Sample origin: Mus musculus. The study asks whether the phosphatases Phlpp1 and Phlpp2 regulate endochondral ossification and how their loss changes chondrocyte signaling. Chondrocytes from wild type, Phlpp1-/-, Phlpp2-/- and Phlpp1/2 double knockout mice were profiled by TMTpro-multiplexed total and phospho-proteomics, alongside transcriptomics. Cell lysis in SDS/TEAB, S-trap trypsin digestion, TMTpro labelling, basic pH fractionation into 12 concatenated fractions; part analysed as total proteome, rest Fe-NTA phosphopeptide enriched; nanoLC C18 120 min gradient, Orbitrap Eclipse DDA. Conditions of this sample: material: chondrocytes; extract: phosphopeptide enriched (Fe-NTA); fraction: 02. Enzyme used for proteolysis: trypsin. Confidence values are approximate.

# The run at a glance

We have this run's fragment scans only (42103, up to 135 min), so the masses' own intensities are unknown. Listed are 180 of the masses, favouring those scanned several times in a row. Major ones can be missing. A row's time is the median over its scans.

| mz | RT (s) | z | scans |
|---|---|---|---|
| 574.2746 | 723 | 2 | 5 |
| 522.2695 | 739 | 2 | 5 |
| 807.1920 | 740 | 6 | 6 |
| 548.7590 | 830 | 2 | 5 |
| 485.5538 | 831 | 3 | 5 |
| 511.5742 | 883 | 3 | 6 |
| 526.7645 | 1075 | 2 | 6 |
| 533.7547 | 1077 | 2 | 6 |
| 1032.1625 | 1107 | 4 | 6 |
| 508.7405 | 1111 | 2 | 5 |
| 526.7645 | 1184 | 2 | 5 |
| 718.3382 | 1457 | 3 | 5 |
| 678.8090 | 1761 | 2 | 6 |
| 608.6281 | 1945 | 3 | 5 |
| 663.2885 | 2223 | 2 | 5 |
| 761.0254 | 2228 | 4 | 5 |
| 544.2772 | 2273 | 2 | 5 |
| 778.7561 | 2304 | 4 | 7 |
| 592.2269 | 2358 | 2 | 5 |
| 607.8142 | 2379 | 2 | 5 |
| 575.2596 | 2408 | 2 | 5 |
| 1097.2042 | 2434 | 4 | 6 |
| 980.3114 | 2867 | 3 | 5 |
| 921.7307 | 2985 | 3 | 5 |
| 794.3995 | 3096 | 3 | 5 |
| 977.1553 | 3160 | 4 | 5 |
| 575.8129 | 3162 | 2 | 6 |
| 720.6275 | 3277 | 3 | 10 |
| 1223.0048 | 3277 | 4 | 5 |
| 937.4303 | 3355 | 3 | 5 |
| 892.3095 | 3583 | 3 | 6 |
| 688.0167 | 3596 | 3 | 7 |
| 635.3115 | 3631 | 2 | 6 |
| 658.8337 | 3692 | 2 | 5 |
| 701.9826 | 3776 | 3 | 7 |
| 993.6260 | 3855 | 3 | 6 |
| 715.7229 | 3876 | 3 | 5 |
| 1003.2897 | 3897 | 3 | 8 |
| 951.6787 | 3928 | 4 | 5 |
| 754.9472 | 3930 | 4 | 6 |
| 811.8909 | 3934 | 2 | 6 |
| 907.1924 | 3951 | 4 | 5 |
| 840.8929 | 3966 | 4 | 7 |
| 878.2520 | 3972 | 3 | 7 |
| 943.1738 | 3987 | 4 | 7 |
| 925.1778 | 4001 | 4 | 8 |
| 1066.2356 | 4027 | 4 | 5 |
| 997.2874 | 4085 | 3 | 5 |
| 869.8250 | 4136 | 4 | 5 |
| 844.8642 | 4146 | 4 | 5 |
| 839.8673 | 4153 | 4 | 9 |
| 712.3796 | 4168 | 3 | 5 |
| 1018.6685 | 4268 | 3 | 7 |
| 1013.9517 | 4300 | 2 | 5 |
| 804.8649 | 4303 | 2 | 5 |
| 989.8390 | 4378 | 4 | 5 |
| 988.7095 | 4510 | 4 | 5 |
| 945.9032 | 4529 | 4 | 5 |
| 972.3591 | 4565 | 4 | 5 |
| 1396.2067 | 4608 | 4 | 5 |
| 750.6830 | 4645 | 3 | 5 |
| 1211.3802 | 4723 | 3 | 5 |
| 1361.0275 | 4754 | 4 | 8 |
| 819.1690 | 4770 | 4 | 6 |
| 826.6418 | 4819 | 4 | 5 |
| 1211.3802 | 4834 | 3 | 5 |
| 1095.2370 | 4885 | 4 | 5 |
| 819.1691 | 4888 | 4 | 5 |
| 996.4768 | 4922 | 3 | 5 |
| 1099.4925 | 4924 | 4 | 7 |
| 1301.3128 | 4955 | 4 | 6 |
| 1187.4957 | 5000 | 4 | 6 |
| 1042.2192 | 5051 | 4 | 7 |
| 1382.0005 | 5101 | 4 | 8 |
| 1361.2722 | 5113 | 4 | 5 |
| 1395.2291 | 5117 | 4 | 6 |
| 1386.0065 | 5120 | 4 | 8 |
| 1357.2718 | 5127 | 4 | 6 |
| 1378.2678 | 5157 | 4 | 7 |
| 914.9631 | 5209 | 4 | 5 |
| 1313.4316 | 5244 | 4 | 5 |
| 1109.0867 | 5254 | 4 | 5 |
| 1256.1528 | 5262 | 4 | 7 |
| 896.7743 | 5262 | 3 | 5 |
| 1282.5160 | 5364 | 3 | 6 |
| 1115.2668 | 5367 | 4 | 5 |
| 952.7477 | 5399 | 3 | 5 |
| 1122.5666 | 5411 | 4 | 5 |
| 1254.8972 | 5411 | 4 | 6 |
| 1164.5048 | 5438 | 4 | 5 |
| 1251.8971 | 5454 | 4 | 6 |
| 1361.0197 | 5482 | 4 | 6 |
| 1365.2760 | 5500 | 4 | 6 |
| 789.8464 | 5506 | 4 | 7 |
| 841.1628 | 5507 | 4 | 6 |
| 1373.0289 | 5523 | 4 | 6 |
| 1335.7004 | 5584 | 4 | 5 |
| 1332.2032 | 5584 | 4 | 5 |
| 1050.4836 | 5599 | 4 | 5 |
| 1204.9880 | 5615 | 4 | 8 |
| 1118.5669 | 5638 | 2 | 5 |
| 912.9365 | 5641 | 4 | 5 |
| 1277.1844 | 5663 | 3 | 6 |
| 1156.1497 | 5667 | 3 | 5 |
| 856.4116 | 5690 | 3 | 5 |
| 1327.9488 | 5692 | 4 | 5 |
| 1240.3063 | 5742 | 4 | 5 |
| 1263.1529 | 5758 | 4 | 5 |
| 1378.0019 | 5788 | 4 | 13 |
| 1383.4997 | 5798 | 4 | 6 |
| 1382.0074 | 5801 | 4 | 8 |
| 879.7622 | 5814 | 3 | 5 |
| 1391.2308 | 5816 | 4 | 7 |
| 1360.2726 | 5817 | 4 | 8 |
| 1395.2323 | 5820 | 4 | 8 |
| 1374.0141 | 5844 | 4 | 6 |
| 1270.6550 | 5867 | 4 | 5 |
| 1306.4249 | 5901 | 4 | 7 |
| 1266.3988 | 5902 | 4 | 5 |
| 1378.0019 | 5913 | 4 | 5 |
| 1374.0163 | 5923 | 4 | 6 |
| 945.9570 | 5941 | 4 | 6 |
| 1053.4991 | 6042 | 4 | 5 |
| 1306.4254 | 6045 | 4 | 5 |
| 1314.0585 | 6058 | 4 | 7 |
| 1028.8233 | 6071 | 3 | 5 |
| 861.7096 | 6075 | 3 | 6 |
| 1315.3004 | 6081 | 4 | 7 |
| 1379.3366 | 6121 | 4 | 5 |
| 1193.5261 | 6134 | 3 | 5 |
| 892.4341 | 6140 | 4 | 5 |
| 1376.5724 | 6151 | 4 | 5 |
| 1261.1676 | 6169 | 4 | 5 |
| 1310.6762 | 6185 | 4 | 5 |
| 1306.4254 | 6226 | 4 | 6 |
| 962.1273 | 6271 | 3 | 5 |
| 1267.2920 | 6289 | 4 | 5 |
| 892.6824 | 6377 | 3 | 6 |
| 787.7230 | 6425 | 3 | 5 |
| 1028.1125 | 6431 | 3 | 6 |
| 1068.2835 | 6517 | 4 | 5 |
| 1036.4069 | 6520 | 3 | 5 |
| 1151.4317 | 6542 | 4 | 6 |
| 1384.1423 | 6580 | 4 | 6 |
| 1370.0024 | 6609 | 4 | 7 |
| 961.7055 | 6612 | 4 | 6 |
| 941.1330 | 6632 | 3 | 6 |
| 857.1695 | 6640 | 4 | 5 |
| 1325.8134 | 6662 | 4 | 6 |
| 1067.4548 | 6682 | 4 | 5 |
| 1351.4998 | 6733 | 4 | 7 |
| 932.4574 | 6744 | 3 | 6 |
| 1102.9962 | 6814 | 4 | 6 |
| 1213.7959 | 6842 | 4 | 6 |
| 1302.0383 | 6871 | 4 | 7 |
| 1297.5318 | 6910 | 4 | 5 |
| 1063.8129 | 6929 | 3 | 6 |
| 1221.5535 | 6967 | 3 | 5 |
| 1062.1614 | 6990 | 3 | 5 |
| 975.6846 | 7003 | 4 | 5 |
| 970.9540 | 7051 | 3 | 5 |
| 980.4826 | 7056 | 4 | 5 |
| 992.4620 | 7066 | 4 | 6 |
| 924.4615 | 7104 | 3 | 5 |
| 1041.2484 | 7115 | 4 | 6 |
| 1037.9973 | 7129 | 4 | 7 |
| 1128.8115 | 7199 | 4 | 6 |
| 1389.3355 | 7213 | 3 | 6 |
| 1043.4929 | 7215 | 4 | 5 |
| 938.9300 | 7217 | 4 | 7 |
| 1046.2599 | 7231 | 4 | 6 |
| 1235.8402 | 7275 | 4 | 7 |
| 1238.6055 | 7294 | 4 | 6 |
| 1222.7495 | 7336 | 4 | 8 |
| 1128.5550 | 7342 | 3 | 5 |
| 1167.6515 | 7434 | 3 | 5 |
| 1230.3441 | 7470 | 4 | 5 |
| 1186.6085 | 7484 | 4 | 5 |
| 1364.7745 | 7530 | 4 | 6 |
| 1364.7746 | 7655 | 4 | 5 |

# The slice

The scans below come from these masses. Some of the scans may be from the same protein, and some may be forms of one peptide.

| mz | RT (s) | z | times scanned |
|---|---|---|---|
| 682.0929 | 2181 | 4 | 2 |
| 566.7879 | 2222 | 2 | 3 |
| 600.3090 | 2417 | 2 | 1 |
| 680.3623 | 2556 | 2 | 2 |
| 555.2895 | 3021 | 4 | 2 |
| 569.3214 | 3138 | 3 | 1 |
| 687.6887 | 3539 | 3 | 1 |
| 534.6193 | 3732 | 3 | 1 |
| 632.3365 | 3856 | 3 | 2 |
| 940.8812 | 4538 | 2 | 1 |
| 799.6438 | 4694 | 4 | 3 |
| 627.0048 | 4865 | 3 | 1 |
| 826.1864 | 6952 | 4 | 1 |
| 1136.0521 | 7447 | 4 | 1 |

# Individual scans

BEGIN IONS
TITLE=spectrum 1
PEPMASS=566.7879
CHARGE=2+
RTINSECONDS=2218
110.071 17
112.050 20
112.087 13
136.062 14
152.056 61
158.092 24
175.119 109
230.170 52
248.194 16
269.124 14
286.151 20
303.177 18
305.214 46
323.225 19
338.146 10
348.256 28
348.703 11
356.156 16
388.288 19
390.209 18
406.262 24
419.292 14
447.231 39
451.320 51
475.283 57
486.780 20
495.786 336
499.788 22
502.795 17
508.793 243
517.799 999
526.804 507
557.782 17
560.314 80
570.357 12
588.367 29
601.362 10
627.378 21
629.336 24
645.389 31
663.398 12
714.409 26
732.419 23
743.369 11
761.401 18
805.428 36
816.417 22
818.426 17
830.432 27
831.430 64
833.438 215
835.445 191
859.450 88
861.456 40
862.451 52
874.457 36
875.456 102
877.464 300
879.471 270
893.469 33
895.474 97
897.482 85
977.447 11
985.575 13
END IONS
Fragment matches:
517.80,precursor-H3PO4++
175.12,y(1)
560.31,y(5)
475.28,b(2)-H3PO4
305.21,intact tag
447.23,y(4)
645.39,b(4)-H3PO4
588.37,b(3)-H3PO4
406.26,b(1)
158.09,y(1)-NH3
629.34,y(6)-H3PO4
732.42,b(5)-H3PO4
286.15,y(2)-NH3
303.18,y(2)
390.21,y(3)
557.78,precursor-H2O++
112.09,imm(R-NH3)
743.37,b(4)
What it could be: {"[+304.2071]-TS[+79.9663]LGSQR": 0.98}

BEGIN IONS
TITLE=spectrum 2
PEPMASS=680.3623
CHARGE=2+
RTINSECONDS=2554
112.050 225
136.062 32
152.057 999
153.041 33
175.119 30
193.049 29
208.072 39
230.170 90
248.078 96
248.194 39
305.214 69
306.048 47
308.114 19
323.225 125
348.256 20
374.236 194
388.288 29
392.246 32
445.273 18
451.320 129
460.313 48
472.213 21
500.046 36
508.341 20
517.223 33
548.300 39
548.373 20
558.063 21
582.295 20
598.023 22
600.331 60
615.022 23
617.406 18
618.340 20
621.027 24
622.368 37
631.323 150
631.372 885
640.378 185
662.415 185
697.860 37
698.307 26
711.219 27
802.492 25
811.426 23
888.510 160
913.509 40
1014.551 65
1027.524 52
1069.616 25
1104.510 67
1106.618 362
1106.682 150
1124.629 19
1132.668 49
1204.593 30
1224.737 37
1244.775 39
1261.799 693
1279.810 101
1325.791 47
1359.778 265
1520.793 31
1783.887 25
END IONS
Fragment matches:
631.37,precursor-H3PO4++
662.42,y(4)
888.51,y(6)
451.32,y(1)
305.21,intact tag
600.33,b(3)-H3PO4
698.31,b(3)
811.43,b(6)-H3PO4
472.21,b(1)
508.34,y(2)
What it could be: {"[+304.2071]-S[+79.9663]PEGPGK[+304.2071]": 0.50}

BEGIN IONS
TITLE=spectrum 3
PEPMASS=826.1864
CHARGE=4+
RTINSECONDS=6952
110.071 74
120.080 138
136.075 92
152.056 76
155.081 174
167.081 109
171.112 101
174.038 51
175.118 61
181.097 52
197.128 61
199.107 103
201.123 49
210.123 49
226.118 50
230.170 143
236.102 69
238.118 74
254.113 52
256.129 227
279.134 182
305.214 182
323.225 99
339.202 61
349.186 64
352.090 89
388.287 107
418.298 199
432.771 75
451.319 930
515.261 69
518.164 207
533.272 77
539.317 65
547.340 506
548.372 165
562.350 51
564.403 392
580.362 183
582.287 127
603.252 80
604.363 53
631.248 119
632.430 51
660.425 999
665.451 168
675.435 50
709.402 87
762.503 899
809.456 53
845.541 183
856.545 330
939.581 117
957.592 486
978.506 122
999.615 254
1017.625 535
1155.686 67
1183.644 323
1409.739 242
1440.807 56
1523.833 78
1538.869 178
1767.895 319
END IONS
Fragment matches:
660.43,b(3)
451.32,y(1)
762.50,y(4)
1017.63,y(7)
547.34,b(2)
957.59,b(6)
564.40,y(2)
856.55,b(5)
999.62,y(7)-H2O
256.13,int PGT
418.30,b(1)
845.54,y(5)-H2O
305.21,intact tag
1538.87,b(12)-H3PO4
155.08,int PG
665.45,y(3)
939.58,b(6)-H2O
199.11,int TP
171.11,int TP-CO
352.09,int PSS[+79.9663]
238.12,int PGT-H2O
1155.69,b(8)
197.13,int PV
181.10,int TP-H2O
632.43,a(3)
201.12,int VT
What it could be: {"[+304.2071]-IEIPVTPTSQS[+79.9663]VPSS[+79.9663]PSIPGTPTLK[+304.2071]": 0.25, "[+304.2071]-IEIPVTPTS[+79.9663]QSVPSS[+79.9663]PSIPGTPTLK[+304.2071]": 0.15, "[+304.2071]-IEIPVTPTSQSVPSS[+79.9663]PS[+79.9663]IPGTPTLK[+304.2071]": 0.10, "[+304.2071]-IEIPVTPTSQSVPS[+79.9663]S[+79.9663]PSIPGTPTLK[+304.2071]": 0.10}
These differ only in where the modification sits.

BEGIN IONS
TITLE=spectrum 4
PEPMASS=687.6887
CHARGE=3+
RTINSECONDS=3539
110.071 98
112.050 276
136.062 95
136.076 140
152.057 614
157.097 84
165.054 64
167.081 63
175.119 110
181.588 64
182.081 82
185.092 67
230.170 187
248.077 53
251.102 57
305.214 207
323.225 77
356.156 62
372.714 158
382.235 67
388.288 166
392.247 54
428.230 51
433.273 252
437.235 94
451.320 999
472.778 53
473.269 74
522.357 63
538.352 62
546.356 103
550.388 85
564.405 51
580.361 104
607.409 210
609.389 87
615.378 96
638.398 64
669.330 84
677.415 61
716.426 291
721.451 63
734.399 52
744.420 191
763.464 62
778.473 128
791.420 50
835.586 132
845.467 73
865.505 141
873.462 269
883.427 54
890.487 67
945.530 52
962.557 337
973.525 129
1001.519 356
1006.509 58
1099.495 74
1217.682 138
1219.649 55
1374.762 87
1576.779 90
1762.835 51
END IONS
Fragment matches:
451.32,y(1)
1001.52,b(6)-H3PO4
962.56,y(7)
873.46,b(5)-H3PO4
433.27,b(1)
607.41,y(3)
305.21,intact tag
744.42,b(4)-H3PO4
865.51,y(6)
778.47,y(5)
546.36,b(2)
615.38,b(3)-H3PO4
550.39,y(2)
157.10,int GV
473.27,y(7)-NH3++
1099.50,b(6)
185.09,int PS
167.08,int PS-H2O
721.45,y(4)
356.16,int PSGN
1219.65,y(9)
472.78,y(7)-H2O++
945.53,y(7)-NH3
What it could be: {"[+304.2071]-QLS[+79.9663]EEQPSGNGVK[+304.2071]": 0.99}

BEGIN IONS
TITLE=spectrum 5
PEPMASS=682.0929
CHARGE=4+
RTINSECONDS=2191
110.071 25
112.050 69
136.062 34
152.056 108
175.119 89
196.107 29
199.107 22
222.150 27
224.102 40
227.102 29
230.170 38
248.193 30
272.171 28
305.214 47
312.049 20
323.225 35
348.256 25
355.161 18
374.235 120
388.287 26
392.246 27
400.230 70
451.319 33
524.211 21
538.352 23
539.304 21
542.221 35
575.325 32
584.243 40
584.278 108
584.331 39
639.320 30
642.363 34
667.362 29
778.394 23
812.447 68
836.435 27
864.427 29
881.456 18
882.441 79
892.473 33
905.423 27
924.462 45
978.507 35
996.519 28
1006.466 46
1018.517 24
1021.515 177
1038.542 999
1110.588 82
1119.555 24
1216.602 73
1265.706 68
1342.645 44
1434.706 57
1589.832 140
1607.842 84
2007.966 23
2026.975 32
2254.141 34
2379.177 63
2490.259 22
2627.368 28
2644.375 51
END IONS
Fragment matches:
1038.54,y(8)
1021.52,y(8)-NH3
1589.83,b(12)-H3PO4
175.12,y(1)
400.23,y(3)
812.45,y(6)
1434.71,y(12)
305.21,intact tag
924.46,y(7)-NH3
2254.14,y(19)
2026.98,y(17)-NH3
639.32,int PEQQR
667.36,y(5)-NH3
227.10,int PE
110.07,imm(H)
199.11,int PE-CO
539.30,y(4)-NH3
355.16,int PEQ
What it could be: {"[+304.2071]-S[+79.9663]PITTNHRPSPDPEQQRPQR": 0.75, "[+304.2071]-SPIT[+79.9663]TNHRPSPDPEQQRPQR": 0.05, "[+304.2071]-SPITT[+79.9663]NHRPSPDPEQQRPQR": 0.05}
These differ only in where the modification sits.

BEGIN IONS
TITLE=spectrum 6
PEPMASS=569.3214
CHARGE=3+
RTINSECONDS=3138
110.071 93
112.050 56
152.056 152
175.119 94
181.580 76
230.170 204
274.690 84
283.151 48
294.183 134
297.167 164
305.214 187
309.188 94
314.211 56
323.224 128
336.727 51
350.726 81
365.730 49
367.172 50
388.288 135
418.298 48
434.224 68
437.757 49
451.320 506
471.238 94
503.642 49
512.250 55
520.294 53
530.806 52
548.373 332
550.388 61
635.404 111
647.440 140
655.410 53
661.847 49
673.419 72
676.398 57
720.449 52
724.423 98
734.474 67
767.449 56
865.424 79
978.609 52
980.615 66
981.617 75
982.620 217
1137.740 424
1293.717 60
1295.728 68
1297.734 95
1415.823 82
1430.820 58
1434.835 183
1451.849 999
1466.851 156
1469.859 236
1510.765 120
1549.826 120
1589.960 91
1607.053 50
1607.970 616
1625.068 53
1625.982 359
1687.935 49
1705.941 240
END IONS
Fragment matches:
451.32,y(1)
1705.94,precursor
305.21,intact tag
647.44,y(3)
309.19,b(3)-H3PO4++
434.22,b(5)-H2O++
734.47,y(4)
550.39,y(2)
365.73,b(4)-H3PO4++
437.76,b(6)-H3PO4++
What it could be: {"[+304.2071]-SRS[+79.9663]LGSSPVK[+304.2071]": 0.45, "[+304.2071]-S[+79.9663]RSLGSSPVK[+304.2071]": 0.40}
These differ only in where the modification sits.

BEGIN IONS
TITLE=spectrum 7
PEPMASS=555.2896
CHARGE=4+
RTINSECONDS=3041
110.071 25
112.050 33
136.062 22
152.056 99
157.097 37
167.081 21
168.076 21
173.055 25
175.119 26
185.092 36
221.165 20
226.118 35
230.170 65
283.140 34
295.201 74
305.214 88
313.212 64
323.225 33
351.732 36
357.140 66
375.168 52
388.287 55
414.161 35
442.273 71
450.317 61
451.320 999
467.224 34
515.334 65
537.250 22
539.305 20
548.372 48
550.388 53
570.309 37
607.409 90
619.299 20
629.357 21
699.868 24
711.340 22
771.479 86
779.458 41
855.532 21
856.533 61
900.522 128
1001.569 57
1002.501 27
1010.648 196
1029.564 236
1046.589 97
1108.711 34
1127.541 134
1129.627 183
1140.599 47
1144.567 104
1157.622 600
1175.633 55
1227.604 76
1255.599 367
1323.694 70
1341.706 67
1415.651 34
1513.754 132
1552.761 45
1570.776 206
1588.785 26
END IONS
Against scan 4, this peptide measures about 157.09 Da heavier. Recurring here: that scan's y(1), y(2) and y(3).
Fragment matches:
451.32,y(1)
1157.62,b(7)-H3PO4
1255.60,b(7)
1029.56,b(6)-H3PO4
1570.78,b(12)-H3PO4
1127.54,b(6)
1513.75,b(11)-H3PO4
900.52,b(5)-H3PO4
607.41,y(3)
305.21,intact tag
771.48,b(4)-H3PO4
1227.60,a(7)
1341.71,b(9)-H3PO4
357.14,int PSGN[+0.9840]
550.39,y(2)
779.46,y(5)
157.10,int GV
185.09,int PS
351.73,b(3)++
414.16,int PSGN[+0.9840]G
226.12,int QP
173.06,int GN[+0.9840]
699.87,b(10)-H3PO4++
711.34,b(9)-H2O++
167.08,int PS-H2O
619.30,b(7)-H2O++
What it could be: {"[+304.2071]-RQLS[+79.9663]EEQPSGN[+0.9840]GVK[+304.2071]": 0.90}

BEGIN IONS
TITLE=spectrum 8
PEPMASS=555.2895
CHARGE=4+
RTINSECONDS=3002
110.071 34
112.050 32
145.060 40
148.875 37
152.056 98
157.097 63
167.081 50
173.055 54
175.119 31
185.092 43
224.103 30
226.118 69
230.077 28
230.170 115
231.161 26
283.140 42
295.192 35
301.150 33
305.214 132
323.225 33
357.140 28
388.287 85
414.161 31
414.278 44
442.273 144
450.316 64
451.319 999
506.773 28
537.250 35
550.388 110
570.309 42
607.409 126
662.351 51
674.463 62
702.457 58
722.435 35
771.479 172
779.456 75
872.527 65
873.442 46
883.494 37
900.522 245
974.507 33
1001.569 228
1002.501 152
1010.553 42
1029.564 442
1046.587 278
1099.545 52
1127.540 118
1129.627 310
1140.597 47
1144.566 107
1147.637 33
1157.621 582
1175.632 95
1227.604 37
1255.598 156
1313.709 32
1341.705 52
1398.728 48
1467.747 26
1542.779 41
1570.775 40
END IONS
Same precursor as scan 7. The peaks in common include scan 7's b(6), b(7), y(1), y(2), y(3) and y(5).
Fragment matches:
451.32,y(1)
1157.62,b(7)-H3PO4
1029.56,b(6)-H3PO4
900.52,b(5)-H3PO4
771.48,b(4)-H3PO4
1255.60,b(7)
305.21,intact tag
607.41,y(3)
1127.54,b(6)
550.39,y(2)
779.46,y(5)
226.12,int QP
157.10,int GV
674.46,a(3)
702.46,b(3)
173.06,int GN[+0.9840]
1341.71,b(9)-H3PO4
1099.55,a(6)
167.08,int PS-H2O
1398.73,b(10)-H3PO4
185.09,int PS
1570.78,b(12)-H3PO4
145.06,int SG
1227.60,a(7)
295.19,b(2)++
722.44,y(4)
414.16,int PSGN[+0.9840]G
230.08,int GN[+0.9840]G
357.14,int PSGN[+0.9840]
231.16,b(1)++
What it could be: {"[+304.2071]-RQLS[+79.9663]EEQPSGN[+0.9840]GVK[+304.2071]": 0.90}

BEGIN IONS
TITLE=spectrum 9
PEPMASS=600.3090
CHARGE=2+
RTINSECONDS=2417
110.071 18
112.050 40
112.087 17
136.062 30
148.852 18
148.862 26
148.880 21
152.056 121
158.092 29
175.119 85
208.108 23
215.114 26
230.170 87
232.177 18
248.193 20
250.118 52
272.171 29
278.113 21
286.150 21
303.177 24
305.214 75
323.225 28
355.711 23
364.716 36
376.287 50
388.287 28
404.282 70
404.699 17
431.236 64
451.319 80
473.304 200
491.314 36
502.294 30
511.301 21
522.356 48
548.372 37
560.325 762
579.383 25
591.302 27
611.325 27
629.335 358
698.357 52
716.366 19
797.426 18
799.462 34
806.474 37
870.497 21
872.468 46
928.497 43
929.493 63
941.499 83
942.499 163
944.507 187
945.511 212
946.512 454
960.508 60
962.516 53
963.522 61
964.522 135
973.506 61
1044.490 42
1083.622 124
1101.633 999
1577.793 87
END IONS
Fragment matches:
629.34,y(7)
473.30,b(2)-H3PO4
175.12,y(1)
305.21,intact tag
404.28,b(1)
431.24,y(5)
698.36,y(8)-H3PO4
376.29,a(1)
799.46,b(6)-H3PO4
158.09,y(1)-NH3
611.33,y(7)-H2O
591.30,precursor-H2O++
215.11,y(2)-NH3
303.18,y(3)
286.15,y(3)-NH3
870.50,b(7)-H3PO4
112.09,imm(R-NH3)
What it could be: {"[+304.2071]-VS[+79.9663]PTGAAGR": 0.95, "[+304.2071]-VSPT[+79.9663]GAAGR": 0.05}
These differ only in where the modification sits.

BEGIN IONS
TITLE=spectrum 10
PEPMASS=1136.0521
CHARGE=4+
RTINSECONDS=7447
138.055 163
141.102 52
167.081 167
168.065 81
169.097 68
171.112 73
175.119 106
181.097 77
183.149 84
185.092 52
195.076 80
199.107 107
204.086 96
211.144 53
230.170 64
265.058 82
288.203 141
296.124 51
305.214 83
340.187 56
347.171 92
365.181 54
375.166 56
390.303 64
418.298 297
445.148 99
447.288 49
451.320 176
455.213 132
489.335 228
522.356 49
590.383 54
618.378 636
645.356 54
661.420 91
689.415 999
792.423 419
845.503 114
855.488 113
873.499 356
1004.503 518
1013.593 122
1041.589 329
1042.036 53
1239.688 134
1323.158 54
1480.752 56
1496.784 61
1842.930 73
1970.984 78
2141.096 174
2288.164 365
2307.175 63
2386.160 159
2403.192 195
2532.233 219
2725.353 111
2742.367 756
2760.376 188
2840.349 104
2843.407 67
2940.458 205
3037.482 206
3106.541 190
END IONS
Fragment matches:
689.42,b(4)
2742.37,y(25)-H3PO4
618.38,b(3)
1004.50,y(8)
792.42,y(6)
2288.16,y(21)-H3PO4
873.50,b(6)
1041.59,b(8)
418.30,b(1)
489.34,b(2)
2532.23,y(23)-H3PO4
2940.46,y(27)-H3PO4
2403.19,y(22)-H3PO4
2141.10,y(20)-H3PO4
167.08,int PS-H2O
2386.16,y(21)
288.20,y(2)
1239.69,b(10)
455.21,int PLED
1013.59,a(8)
845.50,a(6)
855.49,b(6)-H2O
199.11,int PT
175.12,y(1)
2840.35,y(25)
661.42,a(4)
183.15,int PL-CO
305.21,intact tag
265.06,int PS[+79.9663]
1970.98,y(18)-H3PO4
181.10,int PT-H2O
171.11,int GL
1842.93,y(17)-H3PO4
169.10,int AP
390.30,a(1)
1496.78,y(13)-H3PO4
340.19,int PLE
1323.16,y(24)-H3PO4++
645.36,y(5)
590.38,a(3)
211.14,int PL
185.09,int PS
141.10,int AP-CO
What it could be: {"[+304.2071]-LAEAPSPAPTPS[+79.9663]PTPLEDFGLQTSASPGRLS[+79.9663]PDFVEELR": 0.80, "[+304.2071]-LAEAPSPAPTPSPT[+79.9663]PLEDFGLQTSASPGRLS[+79.9663]PDFVEELR": 0.05}
These differ only in where the modification sits.

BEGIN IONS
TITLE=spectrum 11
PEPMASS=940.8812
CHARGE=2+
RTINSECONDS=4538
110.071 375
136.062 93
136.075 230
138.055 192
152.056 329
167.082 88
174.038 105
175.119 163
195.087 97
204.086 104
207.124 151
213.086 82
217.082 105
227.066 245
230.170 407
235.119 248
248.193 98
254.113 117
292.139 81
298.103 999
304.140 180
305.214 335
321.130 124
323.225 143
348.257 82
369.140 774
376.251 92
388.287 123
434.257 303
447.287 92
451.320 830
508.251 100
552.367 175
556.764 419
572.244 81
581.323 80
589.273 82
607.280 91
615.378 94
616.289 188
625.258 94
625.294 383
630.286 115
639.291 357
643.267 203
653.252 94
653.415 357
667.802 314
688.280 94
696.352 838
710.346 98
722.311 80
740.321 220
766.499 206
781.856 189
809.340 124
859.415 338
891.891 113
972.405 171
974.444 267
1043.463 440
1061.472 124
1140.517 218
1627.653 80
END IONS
Fragment matches:
696.35,b(3)
1043.46,b(6)-H3PO4
110.07,imm(H)
639.29,b(8)-H3PO4++
859.42,b(4)
305.21,intact tag
667.80,b(9)-H3PO4++
434.26,b(1)
974.44,b(5)
136.08,imm(Y)
740.32,y(7)
1140.52,b(7)-H3PO4
643.27,y(6)
781.86,b(11)-H3PO4++
809.34,y(8)-H3PO4
891.89,precursor-H3PO4++
625.26,y(6)-H2O
688.28,b(8)++
607.28,int PHGLDS
292.14,int PHG
581.32,b(2)
722.31,y(7)-H2O
What it could be: {"[+304.2071]-EFDYDS[+79.9663]PHGLDSD": 0.99}

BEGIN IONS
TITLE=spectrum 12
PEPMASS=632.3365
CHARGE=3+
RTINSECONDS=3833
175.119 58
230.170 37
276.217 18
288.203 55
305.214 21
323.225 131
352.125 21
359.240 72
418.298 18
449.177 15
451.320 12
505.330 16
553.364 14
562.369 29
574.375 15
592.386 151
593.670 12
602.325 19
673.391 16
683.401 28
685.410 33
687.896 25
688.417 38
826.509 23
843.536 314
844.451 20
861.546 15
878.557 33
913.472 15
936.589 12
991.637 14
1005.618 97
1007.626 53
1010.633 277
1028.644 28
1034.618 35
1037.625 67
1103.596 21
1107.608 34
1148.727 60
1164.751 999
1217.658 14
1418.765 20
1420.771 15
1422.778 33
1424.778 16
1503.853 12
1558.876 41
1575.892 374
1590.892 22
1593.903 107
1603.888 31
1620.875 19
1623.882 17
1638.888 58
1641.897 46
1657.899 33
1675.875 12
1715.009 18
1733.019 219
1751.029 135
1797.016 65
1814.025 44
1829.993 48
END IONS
Fragment matches:
359.24,y(3)
175.12,y(1)
288.20,y(2)
305.21,intact tag
844.45,y(7)
602.33,y(5)
673.39,y(9)-H3PO4++
913.47,y(8)-H3PO4
What it could be: {"[+304.2071]-M[+15.9949]K[+304.2071]S[+79.9663]LEQDALR": 0.90}

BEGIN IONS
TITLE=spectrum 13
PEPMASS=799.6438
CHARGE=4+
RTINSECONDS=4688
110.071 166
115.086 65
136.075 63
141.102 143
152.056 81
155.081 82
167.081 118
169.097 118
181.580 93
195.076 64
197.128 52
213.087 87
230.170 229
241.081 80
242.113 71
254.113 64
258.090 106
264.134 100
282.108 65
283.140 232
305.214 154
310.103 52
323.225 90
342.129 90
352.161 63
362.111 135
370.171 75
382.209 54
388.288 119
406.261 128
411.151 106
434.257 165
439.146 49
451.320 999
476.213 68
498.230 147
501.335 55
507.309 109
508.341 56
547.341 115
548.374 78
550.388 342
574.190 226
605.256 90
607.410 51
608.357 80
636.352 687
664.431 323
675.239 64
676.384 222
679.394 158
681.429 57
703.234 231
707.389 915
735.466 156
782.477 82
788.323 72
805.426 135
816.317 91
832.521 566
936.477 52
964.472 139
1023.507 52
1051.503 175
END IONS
Fragment matches:
451.32,y(1)
707.39,b(4)
636.35,b(3)
832.52,y(5)
550.39,y(2)
664.43,y(3)
283.14,int PAN
703.23,int PPS[+79.9663]PDE
574.19,int PPS[+79.9663]PD
1051.50,b(7)
679.39,a(4)
735.47,y(4)
305.21,intact tag
498.23,int PGSQQ
141.10,int AP-CO
964.47,b(6)
362.11,int PPS[+79.9663]
406.26,b(1)
169.10,int AP
507.31,b(2)
258.09,int PC[+57.0215]
342.13,int PDE
213.09,int PD
155.08,int PG
608.36,a(3)
370.17,int PGSQ
242.11,int SPG
382.21,int PANV
936.48,a(6)
1023.51,a(7)
What it could be: {"[+304.2071]-TTEAPC[+57.0215]SPGSQQPPS[+79.9663]PDELPANVK[+304.2071]": 0.65, "[+304.2071]-TTEAPC[+57.0215]SPGS[+79.9663]QQPPSPDELPANVK[+304.2071]": 0.20}
These differ only in where the modification sits.

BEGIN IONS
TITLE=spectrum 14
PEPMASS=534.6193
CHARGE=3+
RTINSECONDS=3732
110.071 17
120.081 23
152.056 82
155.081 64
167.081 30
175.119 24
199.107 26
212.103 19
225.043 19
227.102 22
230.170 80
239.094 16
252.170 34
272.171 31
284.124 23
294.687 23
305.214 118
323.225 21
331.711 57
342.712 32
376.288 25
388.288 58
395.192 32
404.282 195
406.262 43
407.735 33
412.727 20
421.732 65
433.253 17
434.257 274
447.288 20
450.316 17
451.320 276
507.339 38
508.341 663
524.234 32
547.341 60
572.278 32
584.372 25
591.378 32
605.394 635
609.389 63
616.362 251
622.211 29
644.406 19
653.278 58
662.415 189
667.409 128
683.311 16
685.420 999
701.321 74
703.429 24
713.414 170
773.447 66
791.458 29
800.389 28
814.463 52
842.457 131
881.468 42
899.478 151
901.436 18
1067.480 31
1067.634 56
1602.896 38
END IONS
Fragment matches:
508.34,y(2)
605.39,y(3)
451.32,y(1)
434.26,b(1)
616.36,b(3)-H3PO4
662.42,y(4)
713.41,b(4)-H3PO4
899.48,b(6)-H3PO4
842.46,b(5)-H3PO4
305.21,intact tag
773.45,y(5)-H2O
155.08,int GP
547.34,b(2)
331.71,y(4)++
406.26,a(1)
791.46,y(5)
199.11,int PE-CO
284.12,int PEG
294.69,y(3)-NH3++
227.10,int PE
212.10,int GPG
644.41,y(4)-H2O
What it could be: {"[+304.2071]-ELS[+79.9663]PEGPGK[+304.2071]": 0.99}

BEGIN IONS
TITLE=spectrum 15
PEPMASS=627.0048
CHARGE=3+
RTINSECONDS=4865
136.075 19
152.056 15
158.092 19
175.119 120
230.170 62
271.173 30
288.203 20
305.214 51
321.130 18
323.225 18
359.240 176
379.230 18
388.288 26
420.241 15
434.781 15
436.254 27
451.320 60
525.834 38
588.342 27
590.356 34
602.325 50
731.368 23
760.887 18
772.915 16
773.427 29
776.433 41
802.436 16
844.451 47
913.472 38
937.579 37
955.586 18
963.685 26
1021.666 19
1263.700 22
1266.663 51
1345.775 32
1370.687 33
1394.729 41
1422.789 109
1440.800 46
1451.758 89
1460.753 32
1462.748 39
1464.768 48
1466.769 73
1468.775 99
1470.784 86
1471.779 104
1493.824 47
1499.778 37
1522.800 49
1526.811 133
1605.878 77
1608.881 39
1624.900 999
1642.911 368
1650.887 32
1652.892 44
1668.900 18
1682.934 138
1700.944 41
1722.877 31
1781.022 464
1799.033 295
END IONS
Compared with scan 12, the neutral mass is about 16.00 Da lighter. The peaks in common include scan 12's y(1), y(2), y(3), y(5) and y(7).
Fragment matches:
359.24,y(3)
175.12,y(1)
1422.79,b(7)-H3PO4
305.21,intact tag
602.33,y(5)
1493.82,b(8)-H3PO4
844.45,y(7)
913.47,y(8)-H3PO4
525.83,b(4)-H3PO4++
937.58,b(3)-H3PO4
590.36,b(5)-H3PO4++
1345.78,y(9)-H3PO4
271.17,y(2)-NH3
436.25,b(1)
731.37,y(6)
288.20,y(2)
158.09,y(1)-NH3
760.89,b(7)++
434.78,b(2)++
What it could be: {"[+304.2071]-MK[+304.2071]S[+79.9663]LEQDALR": 0.99}

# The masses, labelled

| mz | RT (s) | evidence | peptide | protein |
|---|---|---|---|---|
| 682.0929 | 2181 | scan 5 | [+304.2071]-S[+79.9663]PITTNHRPSPDPEQQRPQR (site uncertain) | Etv6 |
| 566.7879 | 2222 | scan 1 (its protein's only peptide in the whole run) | [+304.2071]-TS[+79.9663]LGSQR | Jph2 (rests on one peptide) |
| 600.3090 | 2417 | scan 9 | [+304.2071]-VS[+79.9663]PTGAAGR (site uncertain) | Scrib (or a close relative) |
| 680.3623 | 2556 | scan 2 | [+304.2071]-S[+79.9663]PEGPGK[+304.2071] (uncertain) | Scrib (or a close relative), if the peptide is right |
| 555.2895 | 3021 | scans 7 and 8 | [+304.2071]-RQLS[+79.9663]EEQPSGN[+0.9840]GVK[+304.2071] | Pcif1 |
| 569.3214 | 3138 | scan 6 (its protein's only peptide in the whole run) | [+304.2071]-SRS[+79.9663]LGSSPVK[+304.2071] (site uncertain) | Resf1 (rests on one peptide) |
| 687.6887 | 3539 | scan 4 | [+304.2071]-QLS[+79.9663]EEQPSGNGVK[+304.2071] | Pcif1 |
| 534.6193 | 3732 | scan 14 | [+304.2071]-ELS[+79.9663]PEGPGK[+304.2071] | Scrib (or a close relative) |
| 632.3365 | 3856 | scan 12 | [+304.2071]-M[+15.9949]K[+304.2071]S[+79.9663]LEQDALR | Scrib (or a close relative) |
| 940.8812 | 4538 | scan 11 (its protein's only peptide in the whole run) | [+304.2071]-EFDYDS[+79.9663]PHGLDSD | Slc7a6os (rests on one peptide) |
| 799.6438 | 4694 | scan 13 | [+304.2071]-TTEAPC[+57.0215]SPGSQQPPS[+79.9663]PDELPANVK[+304.2071] (site uncertain) | Scrib |
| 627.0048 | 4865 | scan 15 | [+304.2071]-MK[+304.2071]S[+79.9663]LEQDALR | Scrib (or a close relative) |
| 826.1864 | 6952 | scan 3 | [+304.2071]-IEIPVTPTSQS[+79.9663]VPSS[+79.9663]PSIPGTPTLK[+304.2071] (only a guess) | Pcif1, if the peptide is right |
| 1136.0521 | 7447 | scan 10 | [+304.2071]-LAEAPSPAPTPS[+79.9663]PTPLEDFGLQTSASPGRLS[+79.9663]PDFVEELR (site uncertain) | Scrib (or a close relative) |

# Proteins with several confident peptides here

- Scans 4, 7 and 8: 2 peptides of mRNA (2'-O-methyladenosine-N(6)-)-methyltransferase (Pcif1, P59114). These scans cover residues 113-126 of its 706 residues. Scan 3 may belong here too.
- Scans 9, 10, 12, 13, 14 and 15: 5 peptides of Isoform 1 of Protein scribble homolog (Scrib, Q80U72-1). These scans cover residues 1125-1133, 1216-1224, 1278-1301, 1488-1497 and 1518-1556 of its 1612 residues. 4 of the peptides could also come from a close relative. Scan 2 may belong here too.